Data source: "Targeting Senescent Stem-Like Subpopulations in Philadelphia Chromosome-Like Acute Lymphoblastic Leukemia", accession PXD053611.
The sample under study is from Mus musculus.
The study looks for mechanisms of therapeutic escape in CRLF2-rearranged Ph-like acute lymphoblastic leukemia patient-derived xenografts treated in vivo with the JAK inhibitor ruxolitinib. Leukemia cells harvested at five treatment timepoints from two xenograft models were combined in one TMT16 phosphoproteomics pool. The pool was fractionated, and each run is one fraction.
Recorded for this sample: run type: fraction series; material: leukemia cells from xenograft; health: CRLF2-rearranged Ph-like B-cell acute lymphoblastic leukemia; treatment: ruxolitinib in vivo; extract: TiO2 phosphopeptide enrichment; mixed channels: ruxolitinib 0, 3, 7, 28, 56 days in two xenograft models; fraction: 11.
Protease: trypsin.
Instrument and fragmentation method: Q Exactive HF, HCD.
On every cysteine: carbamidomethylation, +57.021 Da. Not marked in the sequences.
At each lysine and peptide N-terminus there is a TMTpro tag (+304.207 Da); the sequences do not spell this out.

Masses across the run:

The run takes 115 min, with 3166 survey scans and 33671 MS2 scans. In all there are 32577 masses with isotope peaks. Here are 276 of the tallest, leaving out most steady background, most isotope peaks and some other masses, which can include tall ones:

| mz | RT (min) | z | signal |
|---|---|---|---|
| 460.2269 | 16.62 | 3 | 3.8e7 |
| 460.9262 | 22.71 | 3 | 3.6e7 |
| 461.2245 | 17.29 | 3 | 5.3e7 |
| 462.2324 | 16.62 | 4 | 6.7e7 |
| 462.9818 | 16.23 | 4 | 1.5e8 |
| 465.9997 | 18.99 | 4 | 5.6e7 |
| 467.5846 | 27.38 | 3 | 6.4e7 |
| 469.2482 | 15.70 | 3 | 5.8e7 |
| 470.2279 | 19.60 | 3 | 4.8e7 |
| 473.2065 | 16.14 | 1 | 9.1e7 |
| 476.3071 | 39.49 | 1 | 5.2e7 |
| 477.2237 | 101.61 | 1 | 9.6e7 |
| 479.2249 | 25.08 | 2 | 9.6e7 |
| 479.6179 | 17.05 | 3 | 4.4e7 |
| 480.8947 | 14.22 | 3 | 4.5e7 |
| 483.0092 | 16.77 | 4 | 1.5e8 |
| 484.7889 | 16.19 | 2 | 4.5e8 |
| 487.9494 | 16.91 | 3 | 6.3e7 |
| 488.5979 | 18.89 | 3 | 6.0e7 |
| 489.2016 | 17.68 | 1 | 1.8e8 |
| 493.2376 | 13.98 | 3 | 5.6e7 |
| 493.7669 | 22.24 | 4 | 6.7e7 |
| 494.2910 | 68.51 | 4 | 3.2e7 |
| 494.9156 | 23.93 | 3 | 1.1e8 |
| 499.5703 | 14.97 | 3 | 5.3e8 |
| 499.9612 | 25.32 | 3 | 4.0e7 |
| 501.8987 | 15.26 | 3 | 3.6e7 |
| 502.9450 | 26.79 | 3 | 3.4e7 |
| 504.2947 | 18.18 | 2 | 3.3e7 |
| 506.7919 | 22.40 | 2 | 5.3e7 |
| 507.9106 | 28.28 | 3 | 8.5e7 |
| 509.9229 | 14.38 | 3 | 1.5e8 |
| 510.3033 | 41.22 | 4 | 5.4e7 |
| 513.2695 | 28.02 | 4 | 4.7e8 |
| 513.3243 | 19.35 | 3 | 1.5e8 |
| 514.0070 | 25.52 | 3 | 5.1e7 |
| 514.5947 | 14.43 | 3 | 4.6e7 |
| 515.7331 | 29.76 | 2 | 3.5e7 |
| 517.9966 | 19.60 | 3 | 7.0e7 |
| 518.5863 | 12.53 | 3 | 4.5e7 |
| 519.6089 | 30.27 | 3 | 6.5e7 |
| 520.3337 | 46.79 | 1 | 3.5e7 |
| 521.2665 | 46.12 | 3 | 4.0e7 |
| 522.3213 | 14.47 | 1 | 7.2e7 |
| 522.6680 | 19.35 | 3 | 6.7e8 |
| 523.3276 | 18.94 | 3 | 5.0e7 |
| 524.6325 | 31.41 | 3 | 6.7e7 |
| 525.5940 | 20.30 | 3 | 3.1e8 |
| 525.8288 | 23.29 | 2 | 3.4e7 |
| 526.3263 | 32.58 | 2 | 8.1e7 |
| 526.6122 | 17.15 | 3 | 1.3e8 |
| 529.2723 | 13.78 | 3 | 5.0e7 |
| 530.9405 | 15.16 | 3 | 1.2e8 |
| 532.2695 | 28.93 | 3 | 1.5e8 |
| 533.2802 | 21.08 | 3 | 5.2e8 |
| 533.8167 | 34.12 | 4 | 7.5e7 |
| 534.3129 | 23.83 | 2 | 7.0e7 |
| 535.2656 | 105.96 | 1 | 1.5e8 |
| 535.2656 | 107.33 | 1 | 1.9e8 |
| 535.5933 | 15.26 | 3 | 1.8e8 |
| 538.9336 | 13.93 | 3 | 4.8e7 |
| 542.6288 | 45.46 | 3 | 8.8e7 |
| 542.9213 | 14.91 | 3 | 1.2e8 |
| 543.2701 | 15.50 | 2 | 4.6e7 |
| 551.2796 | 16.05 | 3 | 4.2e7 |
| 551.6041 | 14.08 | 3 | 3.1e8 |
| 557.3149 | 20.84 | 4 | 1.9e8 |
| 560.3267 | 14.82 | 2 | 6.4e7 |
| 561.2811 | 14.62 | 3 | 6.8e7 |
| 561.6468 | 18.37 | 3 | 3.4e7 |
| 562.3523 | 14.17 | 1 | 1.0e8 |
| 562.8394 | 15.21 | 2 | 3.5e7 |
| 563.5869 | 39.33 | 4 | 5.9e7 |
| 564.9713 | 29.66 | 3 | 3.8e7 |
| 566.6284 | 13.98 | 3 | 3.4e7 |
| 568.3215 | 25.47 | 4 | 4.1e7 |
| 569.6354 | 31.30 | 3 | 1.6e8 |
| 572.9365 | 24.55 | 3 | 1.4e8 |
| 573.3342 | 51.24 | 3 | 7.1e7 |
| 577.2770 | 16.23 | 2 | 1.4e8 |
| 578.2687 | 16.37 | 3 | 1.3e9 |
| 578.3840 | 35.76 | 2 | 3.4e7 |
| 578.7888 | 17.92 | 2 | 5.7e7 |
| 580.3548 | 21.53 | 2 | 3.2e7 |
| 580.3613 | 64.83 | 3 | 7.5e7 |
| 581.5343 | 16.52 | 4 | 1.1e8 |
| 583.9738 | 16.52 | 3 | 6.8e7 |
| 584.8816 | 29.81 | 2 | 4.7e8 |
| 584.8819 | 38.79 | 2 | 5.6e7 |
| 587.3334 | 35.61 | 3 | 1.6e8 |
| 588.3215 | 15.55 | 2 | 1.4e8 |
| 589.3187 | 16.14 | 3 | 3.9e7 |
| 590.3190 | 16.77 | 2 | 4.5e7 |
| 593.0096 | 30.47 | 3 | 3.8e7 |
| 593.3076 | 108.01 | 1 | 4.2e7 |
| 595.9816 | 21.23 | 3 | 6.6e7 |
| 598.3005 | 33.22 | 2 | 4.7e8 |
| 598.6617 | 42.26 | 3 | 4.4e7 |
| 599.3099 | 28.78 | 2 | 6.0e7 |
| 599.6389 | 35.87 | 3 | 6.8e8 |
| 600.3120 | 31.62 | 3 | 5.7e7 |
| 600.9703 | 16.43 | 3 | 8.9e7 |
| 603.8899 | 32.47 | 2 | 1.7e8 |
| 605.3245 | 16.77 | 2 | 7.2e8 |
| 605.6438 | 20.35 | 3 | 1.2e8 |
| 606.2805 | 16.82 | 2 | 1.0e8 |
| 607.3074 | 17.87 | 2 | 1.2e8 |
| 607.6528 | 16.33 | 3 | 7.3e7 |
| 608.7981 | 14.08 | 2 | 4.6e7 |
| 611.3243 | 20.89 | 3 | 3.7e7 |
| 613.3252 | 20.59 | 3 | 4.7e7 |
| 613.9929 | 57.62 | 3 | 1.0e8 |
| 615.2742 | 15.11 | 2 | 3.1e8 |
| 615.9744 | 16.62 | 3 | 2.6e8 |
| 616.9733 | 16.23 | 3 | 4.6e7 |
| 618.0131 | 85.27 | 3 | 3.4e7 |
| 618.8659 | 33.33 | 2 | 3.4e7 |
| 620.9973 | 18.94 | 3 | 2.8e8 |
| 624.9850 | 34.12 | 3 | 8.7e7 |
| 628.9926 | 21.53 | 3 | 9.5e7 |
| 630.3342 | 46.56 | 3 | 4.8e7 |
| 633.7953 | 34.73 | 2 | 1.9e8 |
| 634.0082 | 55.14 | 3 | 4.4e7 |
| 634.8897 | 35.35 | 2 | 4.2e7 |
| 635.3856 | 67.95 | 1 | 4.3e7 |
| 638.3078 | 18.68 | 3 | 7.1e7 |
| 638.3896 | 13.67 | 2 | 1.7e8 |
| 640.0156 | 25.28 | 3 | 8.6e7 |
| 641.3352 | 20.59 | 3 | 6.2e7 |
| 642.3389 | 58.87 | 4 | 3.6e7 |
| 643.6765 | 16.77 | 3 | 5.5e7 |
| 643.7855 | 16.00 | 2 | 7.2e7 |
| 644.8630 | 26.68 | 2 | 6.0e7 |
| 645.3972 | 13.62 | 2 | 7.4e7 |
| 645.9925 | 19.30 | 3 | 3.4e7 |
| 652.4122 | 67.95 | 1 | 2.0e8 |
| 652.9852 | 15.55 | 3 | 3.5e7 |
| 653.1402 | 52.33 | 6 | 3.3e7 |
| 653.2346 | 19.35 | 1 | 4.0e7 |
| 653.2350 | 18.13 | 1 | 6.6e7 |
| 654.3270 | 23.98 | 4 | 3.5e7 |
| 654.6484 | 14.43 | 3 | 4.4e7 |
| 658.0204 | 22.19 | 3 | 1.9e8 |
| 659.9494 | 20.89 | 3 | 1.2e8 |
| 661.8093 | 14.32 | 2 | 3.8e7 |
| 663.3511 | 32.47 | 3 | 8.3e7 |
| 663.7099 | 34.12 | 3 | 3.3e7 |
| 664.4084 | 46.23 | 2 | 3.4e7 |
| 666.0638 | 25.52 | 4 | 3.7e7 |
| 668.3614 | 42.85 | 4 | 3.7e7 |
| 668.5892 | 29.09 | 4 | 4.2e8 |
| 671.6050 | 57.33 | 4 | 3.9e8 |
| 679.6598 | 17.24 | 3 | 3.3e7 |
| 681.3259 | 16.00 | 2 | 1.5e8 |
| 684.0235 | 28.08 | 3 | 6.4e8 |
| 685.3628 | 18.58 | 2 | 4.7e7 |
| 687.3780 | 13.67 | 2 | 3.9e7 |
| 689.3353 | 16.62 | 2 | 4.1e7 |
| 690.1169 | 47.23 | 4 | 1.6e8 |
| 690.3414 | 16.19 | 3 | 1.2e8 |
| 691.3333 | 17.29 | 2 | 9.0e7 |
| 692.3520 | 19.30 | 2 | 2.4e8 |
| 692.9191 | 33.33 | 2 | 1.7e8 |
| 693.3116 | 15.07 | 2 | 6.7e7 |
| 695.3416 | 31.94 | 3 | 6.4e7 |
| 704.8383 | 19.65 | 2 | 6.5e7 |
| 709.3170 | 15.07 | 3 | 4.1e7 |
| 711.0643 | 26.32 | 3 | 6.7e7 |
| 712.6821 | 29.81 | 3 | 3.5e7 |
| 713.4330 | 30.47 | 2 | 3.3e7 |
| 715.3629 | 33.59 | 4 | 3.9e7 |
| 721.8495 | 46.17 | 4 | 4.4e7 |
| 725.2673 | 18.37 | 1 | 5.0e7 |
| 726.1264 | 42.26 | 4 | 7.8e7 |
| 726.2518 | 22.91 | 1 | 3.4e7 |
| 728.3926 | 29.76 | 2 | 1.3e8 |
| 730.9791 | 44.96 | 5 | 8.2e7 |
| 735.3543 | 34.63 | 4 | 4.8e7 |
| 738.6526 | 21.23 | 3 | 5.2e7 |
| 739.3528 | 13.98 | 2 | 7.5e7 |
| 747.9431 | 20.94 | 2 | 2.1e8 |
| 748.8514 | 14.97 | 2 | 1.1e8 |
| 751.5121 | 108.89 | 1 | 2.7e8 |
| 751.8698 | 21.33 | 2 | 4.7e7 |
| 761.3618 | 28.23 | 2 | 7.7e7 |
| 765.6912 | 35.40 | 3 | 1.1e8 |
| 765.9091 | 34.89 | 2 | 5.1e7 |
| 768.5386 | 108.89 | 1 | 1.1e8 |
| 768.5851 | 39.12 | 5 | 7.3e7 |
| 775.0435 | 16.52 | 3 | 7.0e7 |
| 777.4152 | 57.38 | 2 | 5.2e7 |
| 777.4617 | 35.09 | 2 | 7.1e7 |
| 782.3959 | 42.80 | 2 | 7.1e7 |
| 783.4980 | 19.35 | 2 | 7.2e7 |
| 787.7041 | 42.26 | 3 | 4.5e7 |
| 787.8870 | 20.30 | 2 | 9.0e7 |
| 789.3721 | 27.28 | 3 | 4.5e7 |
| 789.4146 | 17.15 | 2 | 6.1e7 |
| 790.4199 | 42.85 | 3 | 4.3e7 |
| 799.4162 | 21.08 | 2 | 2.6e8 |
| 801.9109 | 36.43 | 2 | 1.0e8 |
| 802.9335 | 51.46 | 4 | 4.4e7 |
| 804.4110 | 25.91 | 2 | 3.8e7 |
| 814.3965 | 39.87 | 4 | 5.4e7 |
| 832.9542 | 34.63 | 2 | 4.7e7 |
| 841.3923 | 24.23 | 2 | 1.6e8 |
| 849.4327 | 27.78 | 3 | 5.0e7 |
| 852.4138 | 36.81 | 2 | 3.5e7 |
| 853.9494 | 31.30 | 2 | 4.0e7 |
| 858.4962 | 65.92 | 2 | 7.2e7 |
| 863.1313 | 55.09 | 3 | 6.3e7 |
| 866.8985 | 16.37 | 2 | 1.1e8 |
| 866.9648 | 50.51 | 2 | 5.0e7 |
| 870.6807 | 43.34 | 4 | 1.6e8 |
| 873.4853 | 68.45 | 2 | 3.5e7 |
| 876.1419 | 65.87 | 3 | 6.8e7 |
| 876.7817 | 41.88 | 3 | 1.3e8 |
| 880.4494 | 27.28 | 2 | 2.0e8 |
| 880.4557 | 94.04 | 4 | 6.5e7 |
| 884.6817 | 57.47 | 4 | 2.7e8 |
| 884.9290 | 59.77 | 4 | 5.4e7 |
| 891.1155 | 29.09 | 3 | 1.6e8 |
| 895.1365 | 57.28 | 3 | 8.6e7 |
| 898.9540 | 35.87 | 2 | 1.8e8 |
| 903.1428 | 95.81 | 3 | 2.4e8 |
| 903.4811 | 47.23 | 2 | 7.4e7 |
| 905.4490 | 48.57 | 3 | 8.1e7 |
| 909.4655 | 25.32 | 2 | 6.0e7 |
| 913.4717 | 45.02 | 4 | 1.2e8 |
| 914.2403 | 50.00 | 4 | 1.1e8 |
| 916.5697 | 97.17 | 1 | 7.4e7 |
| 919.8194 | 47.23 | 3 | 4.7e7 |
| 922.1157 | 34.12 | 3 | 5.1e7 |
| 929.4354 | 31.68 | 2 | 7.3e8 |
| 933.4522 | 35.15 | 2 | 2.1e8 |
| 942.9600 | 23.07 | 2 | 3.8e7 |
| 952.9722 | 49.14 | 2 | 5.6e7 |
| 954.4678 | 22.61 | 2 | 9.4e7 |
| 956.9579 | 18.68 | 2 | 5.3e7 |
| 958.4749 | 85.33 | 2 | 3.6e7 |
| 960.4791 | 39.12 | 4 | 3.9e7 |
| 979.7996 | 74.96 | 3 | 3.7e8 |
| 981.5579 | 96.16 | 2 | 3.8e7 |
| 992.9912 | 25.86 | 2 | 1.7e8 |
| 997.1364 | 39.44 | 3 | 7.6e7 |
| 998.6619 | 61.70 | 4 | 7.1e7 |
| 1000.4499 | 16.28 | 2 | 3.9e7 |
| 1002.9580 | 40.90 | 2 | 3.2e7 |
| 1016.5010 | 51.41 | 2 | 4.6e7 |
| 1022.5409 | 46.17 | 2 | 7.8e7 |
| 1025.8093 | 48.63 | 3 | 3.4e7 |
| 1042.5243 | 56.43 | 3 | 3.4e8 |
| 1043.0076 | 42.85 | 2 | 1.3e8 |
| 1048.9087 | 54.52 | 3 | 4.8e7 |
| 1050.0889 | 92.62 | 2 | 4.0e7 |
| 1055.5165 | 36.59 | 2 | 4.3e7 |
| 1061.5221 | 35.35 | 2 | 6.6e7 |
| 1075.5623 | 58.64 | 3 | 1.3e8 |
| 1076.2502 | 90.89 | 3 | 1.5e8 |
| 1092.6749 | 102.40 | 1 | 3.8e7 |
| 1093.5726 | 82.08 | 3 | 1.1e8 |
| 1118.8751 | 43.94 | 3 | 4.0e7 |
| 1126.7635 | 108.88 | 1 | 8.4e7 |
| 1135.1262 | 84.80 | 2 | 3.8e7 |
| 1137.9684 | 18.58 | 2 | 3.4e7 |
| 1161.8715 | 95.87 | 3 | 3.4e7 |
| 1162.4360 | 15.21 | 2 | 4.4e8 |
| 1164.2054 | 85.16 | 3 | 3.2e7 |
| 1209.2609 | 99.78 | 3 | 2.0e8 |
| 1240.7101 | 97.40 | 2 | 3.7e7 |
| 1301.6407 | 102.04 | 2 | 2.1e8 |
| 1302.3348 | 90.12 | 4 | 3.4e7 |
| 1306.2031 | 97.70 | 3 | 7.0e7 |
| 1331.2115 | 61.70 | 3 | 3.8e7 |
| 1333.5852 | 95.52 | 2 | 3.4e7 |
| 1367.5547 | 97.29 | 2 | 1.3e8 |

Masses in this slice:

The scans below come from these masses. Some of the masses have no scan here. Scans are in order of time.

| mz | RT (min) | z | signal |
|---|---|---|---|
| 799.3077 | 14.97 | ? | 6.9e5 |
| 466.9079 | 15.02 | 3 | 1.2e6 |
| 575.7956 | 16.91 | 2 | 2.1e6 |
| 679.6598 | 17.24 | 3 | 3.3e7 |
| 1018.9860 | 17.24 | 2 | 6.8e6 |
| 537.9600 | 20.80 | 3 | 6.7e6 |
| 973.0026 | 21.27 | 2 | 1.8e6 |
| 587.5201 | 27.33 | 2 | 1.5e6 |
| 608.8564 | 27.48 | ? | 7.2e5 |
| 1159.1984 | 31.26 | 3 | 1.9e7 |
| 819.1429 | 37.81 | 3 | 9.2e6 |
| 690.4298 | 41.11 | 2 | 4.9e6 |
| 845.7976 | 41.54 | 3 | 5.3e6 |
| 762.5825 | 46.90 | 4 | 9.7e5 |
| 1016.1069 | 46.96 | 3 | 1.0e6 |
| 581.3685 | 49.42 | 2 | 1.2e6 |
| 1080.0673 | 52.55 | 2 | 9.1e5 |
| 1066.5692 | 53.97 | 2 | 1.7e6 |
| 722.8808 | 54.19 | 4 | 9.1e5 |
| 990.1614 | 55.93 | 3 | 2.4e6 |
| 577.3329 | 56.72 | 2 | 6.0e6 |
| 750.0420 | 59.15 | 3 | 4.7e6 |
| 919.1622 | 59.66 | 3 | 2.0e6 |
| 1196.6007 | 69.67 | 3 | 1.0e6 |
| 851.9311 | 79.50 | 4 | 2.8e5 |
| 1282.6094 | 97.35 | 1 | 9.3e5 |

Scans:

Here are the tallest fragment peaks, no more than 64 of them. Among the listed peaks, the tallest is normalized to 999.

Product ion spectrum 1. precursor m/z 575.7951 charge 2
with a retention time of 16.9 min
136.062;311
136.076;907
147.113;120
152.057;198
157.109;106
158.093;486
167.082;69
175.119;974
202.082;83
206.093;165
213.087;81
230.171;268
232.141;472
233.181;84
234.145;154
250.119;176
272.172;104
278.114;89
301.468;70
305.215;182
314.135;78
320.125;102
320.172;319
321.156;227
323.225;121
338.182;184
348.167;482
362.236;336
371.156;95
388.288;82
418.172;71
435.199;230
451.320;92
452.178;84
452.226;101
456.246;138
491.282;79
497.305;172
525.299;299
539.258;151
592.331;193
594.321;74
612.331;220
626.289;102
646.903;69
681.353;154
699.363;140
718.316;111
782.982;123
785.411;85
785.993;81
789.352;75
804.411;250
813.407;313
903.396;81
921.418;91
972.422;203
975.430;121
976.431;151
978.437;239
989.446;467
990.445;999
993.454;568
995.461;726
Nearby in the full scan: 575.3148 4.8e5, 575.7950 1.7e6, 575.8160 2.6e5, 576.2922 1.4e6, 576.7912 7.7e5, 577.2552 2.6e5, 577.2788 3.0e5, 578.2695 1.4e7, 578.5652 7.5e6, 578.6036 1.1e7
Candidate: GYSSNYR (99%)
Fragment assignments: 136.076 [imm(Y)], 157.109 [y1-H2O+], 158.093 [y1-NH3+], 175.119 [y1+], 305.215 [tag ion], 320.172 [y2-H2O+], 321.156 [y2-NH3+], 338.182 [y2+], 362.236 [b1+], 435.199 [y3-NH3+], 452.178 [internal YSSN], 452.226 [y3+], 497.305 [a2+], 525.299 [b2+], 539.258 [y4+], 594.321 [b3-H2O+], 612.331 [b3+], 626.289 [y5+], 681.353 [b4-H2O+], 699.363 [b4+], 785.411 [a5+], 789.352 [y6+], 813.407 [b5+]

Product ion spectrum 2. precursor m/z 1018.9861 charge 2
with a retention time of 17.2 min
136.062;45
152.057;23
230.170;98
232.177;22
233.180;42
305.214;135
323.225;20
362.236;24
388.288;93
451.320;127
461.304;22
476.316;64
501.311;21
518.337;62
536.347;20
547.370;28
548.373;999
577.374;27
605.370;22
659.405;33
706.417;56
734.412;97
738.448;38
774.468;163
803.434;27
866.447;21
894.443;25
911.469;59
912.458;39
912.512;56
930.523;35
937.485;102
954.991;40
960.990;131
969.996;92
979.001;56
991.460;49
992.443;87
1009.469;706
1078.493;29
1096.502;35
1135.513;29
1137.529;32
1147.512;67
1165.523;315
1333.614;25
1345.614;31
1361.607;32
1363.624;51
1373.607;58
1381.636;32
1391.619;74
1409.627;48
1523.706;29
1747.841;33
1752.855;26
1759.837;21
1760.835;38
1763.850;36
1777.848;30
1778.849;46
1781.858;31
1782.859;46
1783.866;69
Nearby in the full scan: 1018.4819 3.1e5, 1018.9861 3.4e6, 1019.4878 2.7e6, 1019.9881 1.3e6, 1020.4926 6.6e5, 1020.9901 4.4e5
Candidate: GRSECDSS[Phospho]PEPK (99%)
Fragment assignments: 305.214 [tag ion], 362.236 [b1+], 451.320 [y1+], 501.311 [b2-NH3+], 518.337 [b2+], 548.373 [y2+], 577.374 [a3+], 605.370 [b3+], 659.405 [y3-H2O+], 706.417 [a4+], 734.412 [b4+], 774.468 [y4+], 866.447 [a5+], 894.443 [b5+], 930.523 [y6-H3PO4+], 969.996 [p-H3PO4++], 991.460 [b6-H2O+], 992.443 [b6-NH3+], 1009.469 [b6+], 1078.493 [b7-H2O+], 1096.502 [b7+], 1165.523 [b8-H3PO4+], 1391.619 [b10-H3PO4+]

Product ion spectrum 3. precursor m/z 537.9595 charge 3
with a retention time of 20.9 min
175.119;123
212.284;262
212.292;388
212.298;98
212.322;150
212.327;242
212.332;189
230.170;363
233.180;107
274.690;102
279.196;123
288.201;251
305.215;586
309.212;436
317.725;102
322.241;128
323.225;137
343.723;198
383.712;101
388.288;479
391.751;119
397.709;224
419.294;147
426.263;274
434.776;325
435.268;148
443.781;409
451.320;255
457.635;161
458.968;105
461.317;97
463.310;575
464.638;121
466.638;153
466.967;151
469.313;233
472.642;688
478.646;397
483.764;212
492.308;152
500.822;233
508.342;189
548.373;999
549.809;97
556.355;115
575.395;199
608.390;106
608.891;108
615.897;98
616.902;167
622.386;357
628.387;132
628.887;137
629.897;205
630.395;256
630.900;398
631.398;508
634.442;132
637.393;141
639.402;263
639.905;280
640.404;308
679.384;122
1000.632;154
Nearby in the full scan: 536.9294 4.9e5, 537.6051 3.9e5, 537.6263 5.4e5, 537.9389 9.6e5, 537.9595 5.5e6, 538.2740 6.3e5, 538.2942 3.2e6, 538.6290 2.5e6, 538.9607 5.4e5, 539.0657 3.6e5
Candidate: RRS[Phospho]LS[Phospho]PK (98%)
Fragment assignments: 274.690 [y2++], 305.215 [tag ion], 309.212 [b2++], 343.723 [b3-H3PO4++], 451.320 [y1+], 461.317 [b1+], 483.764 [b5-H3PO4++], 548.373 [y2+]

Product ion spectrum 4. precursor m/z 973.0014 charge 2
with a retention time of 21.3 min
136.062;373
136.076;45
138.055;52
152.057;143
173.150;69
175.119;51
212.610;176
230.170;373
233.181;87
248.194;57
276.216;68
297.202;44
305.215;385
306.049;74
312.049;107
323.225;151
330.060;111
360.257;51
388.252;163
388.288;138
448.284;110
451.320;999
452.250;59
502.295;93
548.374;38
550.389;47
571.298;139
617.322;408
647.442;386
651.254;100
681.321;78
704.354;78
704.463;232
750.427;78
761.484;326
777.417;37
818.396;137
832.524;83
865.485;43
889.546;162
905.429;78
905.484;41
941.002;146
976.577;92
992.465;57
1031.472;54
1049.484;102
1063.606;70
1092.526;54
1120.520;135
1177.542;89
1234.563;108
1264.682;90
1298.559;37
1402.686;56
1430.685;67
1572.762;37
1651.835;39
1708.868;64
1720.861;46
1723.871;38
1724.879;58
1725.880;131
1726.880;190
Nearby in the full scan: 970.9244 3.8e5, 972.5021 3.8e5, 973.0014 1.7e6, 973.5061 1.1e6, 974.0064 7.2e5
Candidate: M[Oxidation]NDSNSSGAGGPVK (99%)
Fragment assignments: 305.215 [tag ion], 451.320 [y1+], 452.250 [b1+], 502.295 [b2-CH4SO+], 550.389 [y2+], 617.322 [b3-CH4SO+], 647.442 [y3+], 681.321 [b3+], 704.354 [b4-CH4SO+], 704.463 [y4+], 761.484 [y5+], 818.396 [b5-CH4SO+], 832.524 [y6+], 889.546 [y7+], 905.429 [b6-CH4SO+], 941.002 [p-CH4SO++], 976.577 [y8+], 992.465 [b7-CH4SO+], 1049.484 [b8-CH4SO+], 1063.606 [y9+], 1120.520 [b9-CH4SO+], 1177.542 [b10-CH4SO+], 1234.563 [b11-CH4SO+], 1264.682 [y11+], 1298.559 [b11+], 1430.685 [b13-CH4SO+]

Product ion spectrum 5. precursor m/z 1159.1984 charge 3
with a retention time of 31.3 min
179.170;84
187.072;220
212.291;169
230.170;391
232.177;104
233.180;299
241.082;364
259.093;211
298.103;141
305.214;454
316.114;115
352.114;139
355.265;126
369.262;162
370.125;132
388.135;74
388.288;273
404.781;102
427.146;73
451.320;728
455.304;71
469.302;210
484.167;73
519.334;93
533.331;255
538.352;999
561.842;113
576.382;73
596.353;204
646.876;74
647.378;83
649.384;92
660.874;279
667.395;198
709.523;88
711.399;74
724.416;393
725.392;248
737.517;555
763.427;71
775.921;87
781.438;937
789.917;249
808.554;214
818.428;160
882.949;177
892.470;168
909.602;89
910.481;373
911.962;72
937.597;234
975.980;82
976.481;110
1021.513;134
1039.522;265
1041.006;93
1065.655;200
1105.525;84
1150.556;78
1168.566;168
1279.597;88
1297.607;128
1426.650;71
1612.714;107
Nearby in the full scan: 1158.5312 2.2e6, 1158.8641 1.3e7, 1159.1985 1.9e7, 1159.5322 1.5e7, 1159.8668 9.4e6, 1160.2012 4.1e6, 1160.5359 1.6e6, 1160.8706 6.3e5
Candidate: unassigned

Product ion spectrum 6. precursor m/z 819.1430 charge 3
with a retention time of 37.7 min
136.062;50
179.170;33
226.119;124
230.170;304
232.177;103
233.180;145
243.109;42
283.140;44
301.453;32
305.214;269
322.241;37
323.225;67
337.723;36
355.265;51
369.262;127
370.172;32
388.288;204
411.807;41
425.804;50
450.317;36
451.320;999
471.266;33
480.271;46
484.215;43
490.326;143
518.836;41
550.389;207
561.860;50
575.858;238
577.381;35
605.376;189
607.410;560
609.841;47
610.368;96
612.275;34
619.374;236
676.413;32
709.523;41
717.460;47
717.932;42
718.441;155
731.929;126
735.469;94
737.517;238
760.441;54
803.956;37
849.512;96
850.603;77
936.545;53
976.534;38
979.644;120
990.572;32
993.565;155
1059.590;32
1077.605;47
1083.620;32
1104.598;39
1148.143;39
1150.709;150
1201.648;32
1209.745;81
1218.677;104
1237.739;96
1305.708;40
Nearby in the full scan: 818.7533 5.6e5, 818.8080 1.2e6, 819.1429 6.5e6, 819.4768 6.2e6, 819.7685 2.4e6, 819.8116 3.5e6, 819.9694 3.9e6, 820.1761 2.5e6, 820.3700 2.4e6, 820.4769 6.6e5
Candidate: unassigned

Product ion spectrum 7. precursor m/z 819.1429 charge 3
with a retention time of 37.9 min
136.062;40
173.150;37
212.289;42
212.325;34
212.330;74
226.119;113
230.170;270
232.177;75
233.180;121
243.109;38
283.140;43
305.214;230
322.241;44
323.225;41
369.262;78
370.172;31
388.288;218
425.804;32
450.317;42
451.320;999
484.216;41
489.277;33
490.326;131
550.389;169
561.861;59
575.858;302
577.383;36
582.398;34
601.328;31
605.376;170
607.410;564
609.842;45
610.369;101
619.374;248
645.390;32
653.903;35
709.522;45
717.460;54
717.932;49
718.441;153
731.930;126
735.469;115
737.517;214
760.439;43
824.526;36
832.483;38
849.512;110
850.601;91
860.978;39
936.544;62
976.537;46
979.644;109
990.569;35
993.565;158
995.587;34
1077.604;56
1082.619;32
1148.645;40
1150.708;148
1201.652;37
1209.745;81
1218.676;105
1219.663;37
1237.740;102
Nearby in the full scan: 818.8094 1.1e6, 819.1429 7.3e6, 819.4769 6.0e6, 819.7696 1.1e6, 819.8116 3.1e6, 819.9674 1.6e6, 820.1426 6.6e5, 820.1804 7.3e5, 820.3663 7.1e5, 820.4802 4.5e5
Candidate: none found

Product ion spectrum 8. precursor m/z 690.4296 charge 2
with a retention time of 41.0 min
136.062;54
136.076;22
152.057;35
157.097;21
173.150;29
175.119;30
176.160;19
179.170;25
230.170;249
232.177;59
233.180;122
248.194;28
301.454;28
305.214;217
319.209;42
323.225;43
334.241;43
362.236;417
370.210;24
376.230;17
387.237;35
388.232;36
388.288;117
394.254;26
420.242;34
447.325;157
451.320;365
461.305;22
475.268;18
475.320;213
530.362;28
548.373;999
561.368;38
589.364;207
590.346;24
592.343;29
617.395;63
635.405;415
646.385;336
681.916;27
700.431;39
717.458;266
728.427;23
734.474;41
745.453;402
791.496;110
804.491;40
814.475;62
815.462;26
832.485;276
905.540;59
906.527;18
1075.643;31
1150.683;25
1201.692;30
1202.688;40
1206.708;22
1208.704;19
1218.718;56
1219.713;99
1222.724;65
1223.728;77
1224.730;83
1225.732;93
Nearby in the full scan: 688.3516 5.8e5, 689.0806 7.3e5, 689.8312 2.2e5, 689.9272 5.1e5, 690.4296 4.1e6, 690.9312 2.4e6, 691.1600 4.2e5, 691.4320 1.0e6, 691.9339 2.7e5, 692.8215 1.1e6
Candidate: GINGVSPK (99%)
Fragment assignments: 157.097 [internal GV], 305.214 [tag ion], 334.241 [a1+], 362.236 [b1+], 447.325 [a2+], 451.320 [y1+], 475.320 [b2+], 530.362 [y2-H2O+], 548.373 [y2+], 561.368 [a3+], 589.364 [b3+], 617.395 [y3-H2O+], 635.405 [y3+], 646.385 [b4+], 681.916 [p-NH3++], 717.458 [a5+], 728.427 [b5-NH3+], 734.474 [y4+], 745.453 [b5+], 791.496 [y5+], 804.491 [a6+], 814.475 [b6-H2O+], 815.462 [b6-NH3+], 832.485 [b6+], 905.540 [y6+]

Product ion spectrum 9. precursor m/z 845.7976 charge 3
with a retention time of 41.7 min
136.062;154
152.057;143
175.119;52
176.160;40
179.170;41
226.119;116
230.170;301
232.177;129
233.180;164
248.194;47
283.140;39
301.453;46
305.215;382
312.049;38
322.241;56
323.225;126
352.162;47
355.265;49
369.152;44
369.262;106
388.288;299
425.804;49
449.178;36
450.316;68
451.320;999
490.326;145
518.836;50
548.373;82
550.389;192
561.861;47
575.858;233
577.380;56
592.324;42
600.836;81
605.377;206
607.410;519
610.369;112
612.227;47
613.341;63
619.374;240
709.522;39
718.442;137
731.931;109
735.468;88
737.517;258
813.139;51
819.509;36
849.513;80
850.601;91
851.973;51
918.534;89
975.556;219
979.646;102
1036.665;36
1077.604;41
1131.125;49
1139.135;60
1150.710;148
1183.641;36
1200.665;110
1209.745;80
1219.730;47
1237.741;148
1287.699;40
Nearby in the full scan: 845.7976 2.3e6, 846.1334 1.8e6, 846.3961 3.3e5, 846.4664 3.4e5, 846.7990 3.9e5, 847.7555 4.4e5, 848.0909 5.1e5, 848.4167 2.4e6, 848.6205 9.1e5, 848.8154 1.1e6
Candidate: KIEFY[Phospho]KDS[Phospho]K picked at isotope +1 (85%)
Fragment assignments: 305.215 [tag ion], 369.262 [b1++], 425.804 [b2++], 451.320 [y1+], 490.326 [b3++], 709.522 [a1+], 737.517 [b1+], 850.601 [b2+], 979.646 [b3+]

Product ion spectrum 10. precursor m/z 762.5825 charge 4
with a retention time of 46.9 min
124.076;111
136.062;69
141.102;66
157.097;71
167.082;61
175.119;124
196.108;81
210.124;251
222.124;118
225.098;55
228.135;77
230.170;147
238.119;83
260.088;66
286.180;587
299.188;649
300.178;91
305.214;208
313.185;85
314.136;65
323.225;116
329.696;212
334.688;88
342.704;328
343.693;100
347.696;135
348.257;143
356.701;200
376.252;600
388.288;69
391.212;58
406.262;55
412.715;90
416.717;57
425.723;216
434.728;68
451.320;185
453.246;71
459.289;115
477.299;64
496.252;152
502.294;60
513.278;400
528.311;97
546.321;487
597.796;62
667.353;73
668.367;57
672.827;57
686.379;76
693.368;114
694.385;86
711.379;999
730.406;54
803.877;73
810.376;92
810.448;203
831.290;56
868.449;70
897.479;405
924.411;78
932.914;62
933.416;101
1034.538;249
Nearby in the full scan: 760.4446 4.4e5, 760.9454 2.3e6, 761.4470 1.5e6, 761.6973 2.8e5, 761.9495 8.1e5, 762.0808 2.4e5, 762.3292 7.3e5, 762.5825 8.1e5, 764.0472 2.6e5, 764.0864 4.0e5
Candidate: ATS[Phospho]PSSS[Phospho]VSGDFDDGHHSVPTPGPSR picked at isotope +2 (40%); or ATS[Phospho]PSS[Phospho]SVSGDFDDGHHSVPTPGPSR picked at isotope +2 (30%); or ATS[Phospho]PS[Phospho]SSVSGDFDDGHHSVPTPGPSR picked at isotope +2 (10%)
The doubt is over which residue is modified.
Fragment assignments under the best match: 175.119 [y1+], 225.098 [internal HS], 260.088 [internal SGD], 305.214 [tag ion], 348.257 [a1+], 376.252 [b1+], 459.289 [b2-H2O+], 477.299 [b2+], 496.252 [y5-NH3+], 513.278 [y5+], 546.321 [b3-H3PO4+], 693.368 [y7-H2O+], 711.379 [y7+], 730.406 [b5-H3PO4+], 810.376 [b5-H2O+], 810.448 [y8+], 897.479 [y9+], 932.914 [y18++], 933.416 [y18++ M+1], 1034.538 [y10+]

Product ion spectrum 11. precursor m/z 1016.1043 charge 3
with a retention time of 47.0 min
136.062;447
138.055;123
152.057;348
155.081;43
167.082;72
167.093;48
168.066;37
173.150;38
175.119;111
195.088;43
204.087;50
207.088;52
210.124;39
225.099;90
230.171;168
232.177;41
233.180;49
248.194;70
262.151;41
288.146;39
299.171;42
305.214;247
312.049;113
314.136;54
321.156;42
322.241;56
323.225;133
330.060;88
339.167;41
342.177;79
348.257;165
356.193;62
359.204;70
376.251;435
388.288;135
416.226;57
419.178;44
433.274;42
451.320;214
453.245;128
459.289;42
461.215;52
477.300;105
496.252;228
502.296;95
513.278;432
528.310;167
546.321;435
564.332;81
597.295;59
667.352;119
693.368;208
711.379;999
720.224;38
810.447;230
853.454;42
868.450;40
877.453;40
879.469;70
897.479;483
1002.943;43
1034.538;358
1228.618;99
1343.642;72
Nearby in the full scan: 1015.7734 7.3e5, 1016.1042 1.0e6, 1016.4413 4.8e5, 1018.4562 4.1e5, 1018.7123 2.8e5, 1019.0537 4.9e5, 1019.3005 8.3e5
Candidate: ATSPS[Phospho]S[Phospho]SVSGDFDDGHHSVPTPGPSR picked at isotope +1 (15%); or ATS[Phospho]PSSS[Phospho]VSGDFDDGHHSVPTPGPSR picked at isotope +1 (10%); or ATSPS[Phospho]SS[Phospho]VSGDFDDGHHSVPTPGPSR picked at isotope +1 (10%); or ATS[Phospho]PSS[Phospho]SVSGDFDDGHHSVPTPGPSR picked at isotope +1 (10%)
The doubt is over which residue is modified.
Fragment assignments under the best match: 155.081 [internal PG], 167.093 [internal GH-CO], 175.119 [y1+], 195.088 [internal GH], 207.088 [internal HS-H2O], 225.099 [internal HS], 262.151 [y2+], 305.214 [tag ion], 339.167 [internal PGPS], 342.177 [y3-NH3+], 348.257 [a1+], 356.193 [y7++], 359.204 [y3+], 376.251 [b1+], 416.226 [y4+], 419.178 [internal GHHS], 459.289 [b2-H2O+], 477.300 [b2+], 496.252 [y5-NH3+], 513.278 [y5+], 546.321 [b3-H2O+], 564.332 [b3+], 597.295 [y6-NH3+], 693.368 [y7-H2O+], 711.379 [y7+], 810.447 [y8+], 879.469 [y9-H2O+], 897.479 [y9+], 1034.538 [y10+], 1228.618 [y12+], 1343.642 [y13+]

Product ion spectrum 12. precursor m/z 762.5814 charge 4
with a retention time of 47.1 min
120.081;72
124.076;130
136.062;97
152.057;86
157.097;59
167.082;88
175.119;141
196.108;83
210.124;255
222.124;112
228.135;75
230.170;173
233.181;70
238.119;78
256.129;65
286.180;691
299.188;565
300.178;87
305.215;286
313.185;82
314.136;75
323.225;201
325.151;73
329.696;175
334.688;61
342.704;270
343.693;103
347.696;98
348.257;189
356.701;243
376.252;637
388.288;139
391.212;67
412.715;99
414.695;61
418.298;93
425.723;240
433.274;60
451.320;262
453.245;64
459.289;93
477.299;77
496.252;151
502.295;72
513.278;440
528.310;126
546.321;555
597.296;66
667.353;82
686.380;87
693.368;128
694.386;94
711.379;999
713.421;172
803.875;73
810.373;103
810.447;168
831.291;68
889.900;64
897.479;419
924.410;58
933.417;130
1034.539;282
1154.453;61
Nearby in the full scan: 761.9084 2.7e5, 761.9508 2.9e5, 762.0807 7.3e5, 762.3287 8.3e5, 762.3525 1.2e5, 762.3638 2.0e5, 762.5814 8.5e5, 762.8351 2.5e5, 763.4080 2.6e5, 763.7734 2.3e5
Candidate: ATS[Phospho]PSSS[Phospho]VSGDFDDGHHSVPTPGPSR picked at isotope +2 (30%); or ATS[Phospho]PSS[Phospho]SVSGDFDDGHHSVPTPGPSR picked at isotope +2 (20%); or ATS[Phospho]PSSSVS[Phospho]GDFDDGHHSVPTPGPSR picked at isotope +2 (20%); or ATS[Phospho]PS[Phospho]SSVSGDFDDGHHSVPTPGPSR picked at isotope +2 (15%)
The doubt is over which residue is modified.
Fragment assignments under the best match: 120.081 [imm(F)], 175.119 [y1+], 238.119 [internal TPG-H2O], 256.129 [internal TPG], 305.215 [tag ion], 348.257 [a1+], 376.252 [b1+], 459.289 [b2-H2O+], 477.299 [b2+], 496.252 [y5-NH3+], 513.278 [y5+], 546.321 [b3-H3PO4+], 597.296 [y6-NH3+], 693.368 [y7-H2O+], 711.379 [y7+], 810.373 [b5-H2O+], 810.447 [y8+], 897.479 [y9+], 1034.539 [y10+]

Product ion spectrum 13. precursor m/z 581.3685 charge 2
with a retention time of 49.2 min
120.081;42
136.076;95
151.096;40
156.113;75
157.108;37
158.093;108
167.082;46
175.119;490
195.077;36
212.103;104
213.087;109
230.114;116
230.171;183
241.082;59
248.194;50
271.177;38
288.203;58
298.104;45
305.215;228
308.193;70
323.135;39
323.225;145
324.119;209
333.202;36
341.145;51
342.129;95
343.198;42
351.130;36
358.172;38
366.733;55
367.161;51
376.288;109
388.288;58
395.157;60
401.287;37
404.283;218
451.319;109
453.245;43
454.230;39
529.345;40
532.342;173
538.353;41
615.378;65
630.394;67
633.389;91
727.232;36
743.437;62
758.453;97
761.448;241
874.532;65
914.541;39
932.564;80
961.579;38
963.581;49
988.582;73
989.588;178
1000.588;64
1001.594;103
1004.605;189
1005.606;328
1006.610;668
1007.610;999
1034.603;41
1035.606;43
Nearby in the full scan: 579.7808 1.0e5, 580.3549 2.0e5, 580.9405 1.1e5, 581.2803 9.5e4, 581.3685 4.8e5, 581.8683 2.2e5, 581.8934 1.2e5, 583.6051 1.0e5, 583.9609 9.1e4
Candidate: VQTQLLR (99%)
Fragment assignments: 157.108 [y1-H2O+], 158.093 [y1-NH3+], 175.119 [y1+], 271.177 [y2-NH3+], 288.203 [y2+], 305.215 [tag ion], 343.198 [internal TQL], 358.172 [internal QTQ], 376.288 [a1+], 401.287 [y3+], 404.283 [b1+], 529.345 [y4+], 532.342 [b2+], 615.378 [b3-H2O+], 630.394 [y5+], 633.389 [b3+], 743.437 [b4-H2O+], 758.453 [y6+], 761.448 [b4+], 874.532 [b5+]

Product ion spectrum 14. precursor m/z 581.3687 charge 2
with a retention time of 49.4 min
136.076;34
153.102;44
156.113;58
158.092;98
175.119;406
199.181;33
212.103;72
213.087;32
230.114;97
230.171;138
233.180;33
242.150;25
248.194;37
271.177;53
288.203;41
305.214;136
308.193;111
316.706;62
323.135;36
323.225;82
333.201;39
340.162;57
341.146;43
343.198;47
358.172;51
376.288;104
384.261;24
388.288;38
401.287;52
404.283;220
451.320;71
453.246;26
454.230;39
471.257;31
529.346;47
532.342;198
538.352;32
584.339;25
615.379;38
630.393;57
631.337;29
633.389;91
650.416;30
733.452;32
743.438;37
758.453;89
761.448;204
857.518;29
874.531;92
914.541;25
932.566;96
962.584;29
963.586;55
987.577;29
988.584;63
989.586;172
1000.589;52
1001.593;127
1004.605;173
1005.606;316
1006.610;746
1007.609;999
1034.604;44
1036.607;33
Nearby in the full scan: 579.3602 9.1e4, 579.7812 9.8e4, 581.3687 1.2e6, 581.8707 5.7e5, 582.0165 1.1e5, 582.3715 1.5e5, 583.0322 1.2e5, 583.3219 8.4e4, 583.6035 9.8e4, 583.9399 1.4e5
Same precursor as scan 13 and at about the same time. Recurring here: scan 13's b4+, b5+, y1+, y2+, y3+, y4+, y5+ and y6+.
Candidate: VQTQLLR (99%)
Fragment assignments: 158.092 [y1-NH3+], 175.119 [y1+], 271.177 [y2-NH3+], 288.203 [y2+], 305.214 [tag ion], 340.162 [internal QTQ-H2O], 343.198 [internal TQL], 358.172 [internal QTQ], 376.288 [a1+], 384.261 [y3-NH3+], 401.287 [y3+], 404.283 [b1+], 471.257 [internal QTQL], 529.346 [y4+], 532.342 [b2+], 615.379 [b3-H2O+], 630.393 [y5+], 633.389 [b3+], 733.452 [a4+], 743.438 [b4-H2O+], 758.453 [y6+], 761.448 [b4+], 874.531 [b5+]

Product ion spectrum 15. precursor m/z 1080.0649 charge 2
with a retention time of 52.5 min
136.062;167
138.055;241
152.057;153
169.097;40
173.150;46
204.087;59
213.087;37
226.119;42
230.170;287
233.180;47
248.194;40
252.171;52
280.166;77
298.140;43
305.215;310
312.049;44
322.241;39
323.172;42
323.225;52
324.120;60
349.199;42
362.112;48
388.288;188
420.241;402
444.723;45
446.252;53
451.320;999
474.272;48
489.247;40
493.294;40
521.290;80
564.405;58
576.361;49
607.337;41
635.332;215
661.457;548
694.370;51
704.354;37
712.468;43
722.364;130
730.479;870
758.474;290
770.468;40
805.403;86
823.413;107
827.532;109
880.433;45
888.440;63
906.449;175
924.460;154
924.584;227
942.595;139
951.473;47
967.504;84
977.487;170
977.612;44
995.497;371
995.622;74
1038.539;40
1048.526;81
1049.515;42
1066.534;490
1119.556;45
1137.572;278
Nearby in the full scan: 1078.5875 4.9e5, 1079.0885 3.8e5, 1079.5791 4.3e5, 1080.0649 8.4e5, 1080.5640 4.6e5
Candidate: DTNSTTAAAPPS[Phospho]PLK (99%)
Fragment assignments: 169.097 [internal AP], 305.215 [tag ion], 362.112 [internal PPS[Phospho]], 420.241 [b1+], 451.320 [y1+], 493.294 [a2+], 521.290 [b2+], 564.405 [y2+], 607.337 [a3+], 635.332 [b3+], 661.457 [y3+], 694.370 [a4+], 704.354 [b4-H2O+], 722.364 [b4+], 730.479 [y4-H3PO4+], 805.403 [b5-H2O+], 823.413 [b5+], 827.532 [y5-H3PO4+], 906.449 [b6-H2O+], 924.460 [b6+], 924.584 [y6-H3PO4+], 967.504 [a7+], 977.487 [b7-H2O+], 995.497 [b7+], 995.622 [y7-H3PO4+], 1038.539 [a8+], 1048.526 [b8-H2O+], 1049.515 [b8-NH3+], 1066.534 [b8+], 1119.556 [b9-H2O+], 1137.572 [b9+]

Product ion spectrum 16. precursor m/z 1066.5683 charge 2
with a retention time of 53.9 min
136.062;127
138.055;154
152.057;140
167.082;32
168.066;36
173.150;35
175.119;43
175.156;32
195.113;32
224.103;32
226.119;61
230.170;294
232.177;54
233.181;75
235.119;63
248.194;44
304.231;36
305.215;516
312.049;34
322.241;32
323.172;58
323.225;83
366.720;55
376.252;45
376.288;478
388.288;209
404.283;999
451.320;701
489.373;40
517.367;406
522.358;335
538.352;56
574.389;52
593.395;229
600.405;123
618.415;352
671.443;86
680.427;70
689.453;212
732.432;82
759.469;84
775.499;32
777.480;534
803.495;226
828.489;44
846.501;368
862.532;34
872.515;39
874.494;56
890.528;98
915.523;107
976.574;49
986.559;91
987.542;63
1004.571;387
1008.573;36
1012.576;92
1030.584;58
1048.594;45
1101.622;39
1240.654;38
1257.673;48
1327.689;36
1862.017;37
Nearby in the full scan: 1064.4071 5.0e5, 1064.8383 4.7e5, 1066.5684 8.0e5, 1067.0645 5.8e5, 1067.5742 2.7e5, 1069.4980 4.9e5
Candidate: VLTANSNPSS[Phospho]PSAAK (95%)
Fragment assignments: 305.215 [tag ion], 376.288 [a1+], 404.283 [b1+], 451.320 [y1+], 489.373 [a2+], 517.367 [b2+], 522.358 [y2+], 593.395 [y3+], 600.405 [b3-H2O+], 618.415 [b3+], 671.443 [b4-H2O+], 680.427 [y4+], 689.453 [b4+], 759.469 [y5-H2O+], 775.499 [a5+], 777.480 [y5+], 803.495 [b5+], 846.501 [y6-H3PO4+], 862.532 [a6+], 872.515 [b6-H2O+], 890.528 [b6+], 976.574 [a7+], 986.559 [b7-H2O+], 987.542 [b7-NH3+], 1004.571 [b7+], 1030.584 [y8-H3PO4+], 1101.622 [b8+], 1257.673 [b10-H3PO4+]

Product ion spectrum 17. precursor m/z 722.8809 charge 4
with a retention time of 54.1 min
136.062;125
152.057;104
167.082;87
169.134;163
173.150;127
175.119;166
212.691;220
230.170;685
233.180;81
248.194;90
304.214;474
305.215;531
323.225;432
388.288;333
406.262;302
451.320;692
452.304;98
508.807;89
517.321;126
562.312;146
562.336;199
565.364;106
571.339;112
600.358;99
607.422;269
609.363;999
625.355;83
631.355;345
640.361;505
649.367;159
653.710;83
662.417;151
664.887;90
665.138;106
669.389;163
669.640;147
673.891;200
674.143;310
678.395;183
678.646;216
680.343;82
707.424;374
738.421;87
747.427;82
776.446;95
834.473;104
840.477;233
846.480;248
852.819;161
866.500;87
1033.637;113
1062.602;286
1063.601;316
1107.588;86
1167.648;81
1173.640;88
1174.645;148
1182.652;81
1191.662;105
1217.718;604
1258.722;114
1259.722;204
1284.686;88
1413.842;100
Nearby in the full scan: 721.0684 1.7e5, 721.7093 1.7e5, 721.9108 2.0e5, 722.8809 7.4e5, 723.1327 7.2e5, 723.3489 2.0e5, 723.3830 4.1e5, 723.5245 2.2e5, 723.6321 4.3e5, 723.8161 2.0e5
Candidate: TSS[Phospho]KESS[Phospho]PVPSPTLDRK (40%); or TS[Phospho]SKESS[Phospho]PVPSPTLDRK (30%); or TSSKES[Phospho]S[Phospho]PVPSPTLDRK (15%); or TSS[Phospho]KES[Phospho]SPVPSPTLDRK (5%)
The doubt is over which residue is modified.
Fragment assignments under the best match: 304.214 [y2++], 305.215 [tag ion], 406.262 [b1+], 451.320 [y1+], 508.807 [y6-NH3++], 517.321 [y6++], 562.312 [b3-H3PO4+], 562.336 [b5-H3PO4++], 600.358 [y8-H2O++], 607.422 [y2+], 609.363 [y8++], 707.424 [y10++], 1033.637 [y6+], 1217.718 [y8+], 1413.842 [y10+]

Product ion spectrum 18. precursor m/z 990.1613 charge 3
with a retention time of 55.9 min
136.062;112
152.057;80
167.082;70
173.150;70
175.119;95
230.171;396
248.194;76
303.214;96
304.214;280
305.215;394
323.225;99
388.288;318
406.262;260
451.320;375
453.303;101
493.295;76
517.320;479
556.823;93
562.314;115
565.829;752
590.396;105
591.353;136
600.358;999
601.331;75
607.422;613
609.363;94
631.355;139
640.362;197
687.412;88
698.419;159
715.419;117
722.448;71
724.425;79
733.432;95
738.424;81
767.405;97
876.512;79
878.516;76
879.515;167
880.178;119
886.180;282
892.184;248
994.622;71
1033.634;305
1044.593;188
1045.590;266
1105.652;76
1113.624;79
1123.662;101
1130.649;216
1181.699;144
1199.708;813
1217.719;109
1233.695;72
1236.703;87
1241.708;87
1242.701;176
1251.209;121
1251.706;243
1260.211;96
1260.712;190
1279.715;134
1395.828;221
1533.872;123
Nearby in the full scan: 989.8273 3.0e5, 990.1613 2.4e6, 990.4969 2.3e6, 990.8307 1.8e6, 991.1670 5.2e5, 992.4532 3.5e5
Candidate: TSS[Phospho]KESS[Phospho]PVPS[Phospho]PTLDRK (60%); or TSSKES[Phospho]S[Phospho]PVPS[Phospho]PTLDRK (25%); or TSS[Phospho]KES[Phospho]SPVPS[Phospho]PTLDRK (10%)
The doubt is over which residue is modified.
Fragment assignments under the best match: 304.214 [y2++], 305.215 [tag ion], 406.262 [b1+], 451.320 [y1+], 493.295 [b2+], 517.320 [y6++], 562.314 [b3-H3PO4+], 590.396 [y2-NH3+], 600.358 [y8-H3PO4++], 607.422 [y2+], 698.419 [y10-H3PO4++], 722.448 [y3+], 994.622 [b4-H3PO4+], 1033.634 [y6+], 1123.662 [b5-H3PO4+], 1199.708 [y8-H3PO4+], 1395.828 [y10-H3PO4+]

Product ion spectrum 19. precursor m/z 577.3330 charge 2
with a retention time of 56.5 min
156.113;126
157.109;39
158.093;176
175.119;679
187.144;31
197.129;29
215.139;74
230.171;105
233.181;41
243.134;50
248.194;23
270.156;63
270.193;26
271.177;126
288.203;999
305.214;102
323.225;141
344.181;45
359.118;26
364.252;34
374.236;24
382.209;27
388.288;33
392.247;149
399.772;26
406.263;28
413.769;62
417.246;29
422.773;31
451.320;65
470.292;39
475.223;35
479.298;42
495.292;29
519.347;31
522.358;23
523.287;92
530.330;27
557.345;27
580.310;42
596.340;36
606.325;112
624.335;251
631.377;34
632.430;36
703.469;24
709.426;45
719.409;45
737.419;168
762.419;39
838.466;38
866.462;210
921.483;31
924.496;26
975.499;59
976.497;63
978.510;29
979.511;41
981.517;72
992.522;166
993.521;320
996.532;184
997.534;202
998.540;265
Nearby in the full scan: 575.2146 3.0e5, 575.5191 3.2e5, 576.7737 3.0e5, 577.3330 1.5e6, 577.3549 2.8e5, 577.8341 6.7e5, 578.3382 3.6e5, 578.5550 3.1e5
Candidate: SMTLEIR (99%)
Fragment assignments: 157.109 [y1-H2O+], 158.093 [y1-NH3+], 175.119 [y1+], 187.144 [internal TL-CO], 197.129 [internal TL-H2O], 215.139 [internal TL], 243.134 [internal LE], 270.193 [y2-H2O+], 271.177 [y2-NH3+], 288.203 [y2+], 305.214 [tag ion], 344.181 [internal TLE], 364.252 [a1+], 392.247 [b1+], 417.246 [y3+], 475.223 [internal MTLE], 495.292 [a2+], 523.287 [b2+], 530.330 [y4+], 596.340 [a3+], 606.325 [b3-H2O+], 624.335 [b3+], 631.377 [y5+], 709.426 [a4+], 719.409 [b4-H2O+], 737.419 [b4+], 762.419 [y6+], 838.466 [a5+], 866.462 [b5+]

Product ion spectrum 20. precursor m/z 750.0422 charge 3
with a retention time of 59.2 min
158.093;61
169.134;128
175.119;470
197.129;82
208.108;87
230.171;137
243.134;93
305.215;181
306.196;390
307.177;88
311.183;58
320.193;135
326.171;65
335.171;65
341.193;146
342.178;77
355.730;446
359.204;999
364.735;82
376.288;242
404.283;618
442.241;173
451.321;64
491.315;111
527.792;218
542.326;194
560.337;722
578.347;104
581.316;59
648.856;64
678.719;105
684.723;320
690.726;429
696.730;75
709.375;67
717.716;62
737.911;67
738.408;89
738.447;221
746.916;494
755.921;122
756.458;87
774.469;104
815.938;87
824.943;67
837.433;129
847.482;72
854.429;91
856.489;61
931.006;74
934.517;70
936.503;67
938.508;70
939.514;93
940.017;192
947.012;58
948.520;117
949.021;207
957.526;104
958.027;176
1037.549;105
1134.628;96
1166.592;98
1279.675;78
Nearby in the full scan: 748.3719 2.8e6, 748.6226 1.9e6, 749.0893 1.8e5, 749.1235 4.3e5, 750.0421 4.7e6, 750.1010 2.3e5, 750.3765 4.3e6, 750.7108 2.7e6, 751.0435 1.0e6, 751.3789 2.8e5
Candidate: VSS[Phospho]PVLETVQQRT[Phospho]PSR (95%)
Fragment assignments: 158.093 [y1-NH3+], 169.134 [internal PV-CO], 175.119 [y1+], 197.129 [internal PV], 243.134 [internal LE], 305.215 [tag ion], 341.193 [y3-H2O+], 342.178 [y3-NH3+], 359.204 [y3+], 376.288 [a1+], 404.283 [b1+], 442.241 [y4-H3PO4+], 491.315 [b2+], 527.792 [y9-H3PO4++], 560.337 [b3-H3PO4+], 648.856 [y11-H3PO4++], 746.916 [y13-H3PO4++], 756.458 [b5-H3PO4+], 854.429 [b5+]

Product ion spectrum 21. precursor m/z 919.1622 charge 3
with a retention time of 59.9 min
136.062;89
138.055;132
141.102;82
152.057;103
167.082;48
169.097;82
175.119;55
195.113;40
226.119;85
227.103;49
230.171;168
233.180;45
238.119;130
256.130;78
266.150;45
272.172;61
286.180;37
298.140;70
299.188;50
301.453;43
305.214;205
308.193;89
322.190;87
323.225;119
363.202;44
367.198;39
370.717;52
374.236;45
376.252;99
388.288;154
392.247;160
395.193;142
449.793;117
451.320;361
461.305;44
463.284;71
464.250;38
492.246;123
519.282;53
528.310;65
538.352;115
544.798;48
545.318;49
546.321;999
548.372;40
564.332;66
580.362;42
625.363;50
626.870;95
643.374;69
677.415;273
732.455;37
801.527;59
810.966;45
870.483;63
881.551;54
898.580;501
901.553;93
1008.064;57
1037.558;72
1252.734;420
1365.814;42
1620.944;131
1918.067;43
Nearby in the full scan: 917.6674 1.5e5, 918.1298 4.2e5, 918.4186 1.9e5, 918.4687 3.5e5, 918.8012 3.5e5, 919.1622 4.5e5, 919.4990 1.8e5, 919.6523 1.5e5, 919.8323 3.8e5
Candidate: SAT[Phospho]PPPAEPASLPQEPPKPR (99%)
Fragment assignments: 141.102 [internal PA-CO], 169.097 [internal PA], 175.119 [y1+], 195.113 [internal PP], 226.119 [internal PQ], 227.103 [internal EP], 238.119 [internal PAS-H2O], 256.130 [internal PAS], 266.150 [internal PPA], 272.172 [y2+], 298.140 [internal PAE], 305.214 [tag ion], 363.202 [internal PPPA], 392.247 [b1+], 395.193 [internal PPAE], 449.793 [y5++], 463.284 [b2+], 492.246 [internal PPPAE], 546.321 [b3-H3PO4+], 626.870 [y8++], 643.374 [b4-H3PO4+], 801.527 [y4+], 810.966 [y12++], 881.551 [y5-NH3+], 898.580 [y5+], 1008.064 [y16++], 1037.558 [b8-H3PO4+], 1252.734 [y8+], 1365.814 [y9+], 1620.944 [y12+], 1918.067 [y15+]

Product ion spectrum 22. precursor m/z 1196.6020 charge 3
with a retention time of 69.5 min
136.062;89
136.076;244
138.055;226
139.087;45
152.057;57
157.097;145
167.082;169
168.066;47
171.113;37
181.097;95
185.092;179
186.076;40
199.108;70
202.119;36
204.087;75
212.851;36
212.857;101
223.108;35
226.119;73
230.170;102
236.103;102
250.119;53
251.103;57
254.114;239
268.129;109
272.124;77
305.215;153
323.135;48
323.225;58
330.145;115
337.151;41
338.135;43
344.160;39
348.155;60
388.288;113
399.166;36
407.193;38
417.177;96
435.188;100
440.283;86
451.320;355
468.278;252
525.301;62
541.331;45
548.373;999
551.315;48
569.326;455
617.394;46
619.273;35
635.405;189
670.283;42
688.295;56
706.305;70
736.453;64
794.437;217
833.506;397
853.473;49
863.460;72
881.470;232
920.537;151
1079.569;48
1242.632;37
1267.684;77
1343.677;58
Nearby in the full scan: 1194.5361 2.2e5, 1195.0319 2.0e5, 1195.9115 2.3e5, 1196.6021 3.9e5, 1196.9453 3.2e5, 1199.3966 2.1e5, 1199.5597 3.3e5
Candidate: YTPQSPTYTPSSPSYSPSSPSYSPTSPK picked at isotope +1 (99%)
Fragment assignments: 136.076 [imm(Y)], 157.097 [internal SP-CO], 167.082 [internal SP-H2O], 171.113 [internal TP-CO], 181.097 [internal TP-H2O], 185.092 [internal SP], 199.108 [internal TP], 223.108 [internal SY-CO], 226.119 [internal PQ], 251.103 [internal SY], 254.114 [internal PSS-H2O], 272.124 [internal PSS], 305.215 [tag ion], 330.145 [internal PSY-H2O], 338.135 [internal SYS], 348.155 [internal PSY], 435.188 [internal SPSY], 440.283 [a1+], 451.320 [y1+], 468.278 [b1+], 541.331 [a2+], 548.373 [y2+], 551.315 [b2-H2O+], 569.326 [b2+], 617.394 [y3-H2O+], 619.273 [internal PSSPSY], 635.405 [y3+], 736.453 [y4+], 794.437 [b4+], 833.506 [y5+], 853.473 [a5+], 863.460 [b5-H2O+], 881.470 [b5+], 920.537 [y6+], 1079.569 [b7+], 1242.632 [b8+], 1267.684 [y9+], 1343.677 [b9+]

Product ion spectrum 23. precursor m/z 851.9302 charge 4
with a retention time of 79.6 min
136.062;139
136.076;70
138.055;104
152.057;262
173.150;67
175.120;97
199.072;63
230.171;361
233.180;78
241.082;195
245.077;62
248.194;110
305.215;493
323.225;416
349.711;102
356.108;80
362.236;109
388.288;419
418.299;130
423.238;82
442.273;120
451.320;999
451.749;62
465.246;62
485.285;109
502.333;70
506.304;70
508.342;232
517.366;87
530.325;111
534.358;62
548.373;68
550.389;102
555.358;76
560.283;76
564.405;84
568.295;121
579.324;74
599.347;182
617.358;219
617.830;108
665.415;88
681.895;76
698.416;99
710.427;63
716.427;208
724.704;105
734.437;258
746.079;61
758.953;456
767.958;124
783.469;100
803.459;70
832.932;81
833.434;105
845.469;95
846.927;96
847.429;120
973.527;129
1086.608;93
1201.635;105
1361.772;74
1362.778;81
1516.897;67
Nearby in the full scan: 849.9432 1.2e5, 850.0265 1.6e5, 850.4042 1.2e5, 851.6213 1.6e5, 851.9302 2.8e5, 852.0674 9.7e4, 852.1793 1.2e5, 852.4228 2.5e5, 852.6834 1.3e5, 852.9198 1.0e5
Candidate: GPASVEGALDLS[Phospho]DGHPPSKS[Phospho]PEGK (90%); or GPASVEGALDLS[Phospho]DGHPPS[Phospho]KSPEGK (10%)
The doubt is over which residue is modified.
Fragment assignments under the best match: 305.215 [tag ion], 362.236 [b1+], 451.320 [y1+], 502.333 [a3+], 508.342 [y2+], 530.325 [b3+], 599.347 [b4-H2O+], 617.358 [b4+], 698.416 [b5-H2O+], 710.427 [y8-H3PO4++], 716.427 [b5+], 734.437 [y4+], 758.953 [y9-H3PO4++], 803.459 [y5-H3PO4+], 845.469 [b6+], 846.927 [b15-H3PO4++], 847.429 [p-H2O++++], 973.527 [b8+], 1086.608 [b9+], 1201.635 [b10+], 1516.897 [y9-H3PO4+]

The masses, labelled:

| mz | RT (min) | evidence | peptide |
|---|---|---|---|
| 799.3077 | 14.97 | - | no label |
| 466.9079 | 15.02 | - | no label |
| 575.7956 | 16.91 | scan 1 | GYSSNYR |
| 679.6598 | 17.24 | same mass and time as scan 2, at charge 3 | GRSECDSS[Phospho]PEPK |
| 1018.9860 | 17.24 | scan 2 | GRSECDSS[Phospho]PEPK |
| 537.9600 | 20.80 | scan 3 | RRS[Phospho]LS[Phospho]PK |
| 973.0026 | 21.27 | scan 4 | M[Oxidation]NDSNSSGAGGPVK |
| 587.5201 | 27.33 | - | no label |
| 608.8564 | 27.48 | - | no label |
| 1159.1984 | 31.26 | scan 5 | no label |
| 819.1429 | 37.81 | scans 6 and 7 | no label |
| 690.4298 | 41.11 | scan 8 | GINGVSPK |
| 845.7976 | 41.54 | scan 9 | KIEFY[Phospho]KDS[Phospho]K picked at isotope +1 |
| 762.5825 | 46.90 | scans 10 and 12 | ATS[Phospho]PSSS[Phospho]VSGDFDDGHHSVPTPGPSR picked at isotope +2 (site uncertain) |
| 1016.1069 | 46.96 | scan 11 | ATSPS[Phospho]S[Phospho]SVSGDFDDGHHSVPTPGPSR picked at isotope +1 (only a guess) |
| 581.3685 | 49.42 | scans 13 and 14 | VQTQLLR |
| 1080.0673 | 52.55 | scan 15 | DTNSTTAAAPPS[Phospho]PLK |
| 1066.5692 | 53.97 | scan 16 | VLTANSNPSS[Phospho]PSAAK |
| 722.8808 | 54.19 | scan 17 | TSS[Phospho]KESS[Phospho]PVPSPTLDRK (site uncertain) |
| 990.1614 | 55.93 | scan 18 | TSS[Phospho]KESS[Phospho]PVPS[Phospho]PTLDRK (site uncertain) |
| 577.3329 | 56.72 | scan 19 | SMTLEIR |
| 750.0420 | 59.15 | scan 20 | VSS[Phospho]PVLETVQQRT[Phospho]PSR |
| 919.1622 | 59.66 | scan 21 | SAT[Phospho]PPPAEPASLPQEPPKPR |
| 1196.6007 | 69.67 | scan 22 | YTPQSPTYTPSSPSYSPSSPSYSPTSPK picked at isotope +1 |
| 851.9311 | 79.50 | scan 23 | GPASVEGALDLS[Phospho]DGHPPSKS[Phospho]PEGK (site uncertain) |
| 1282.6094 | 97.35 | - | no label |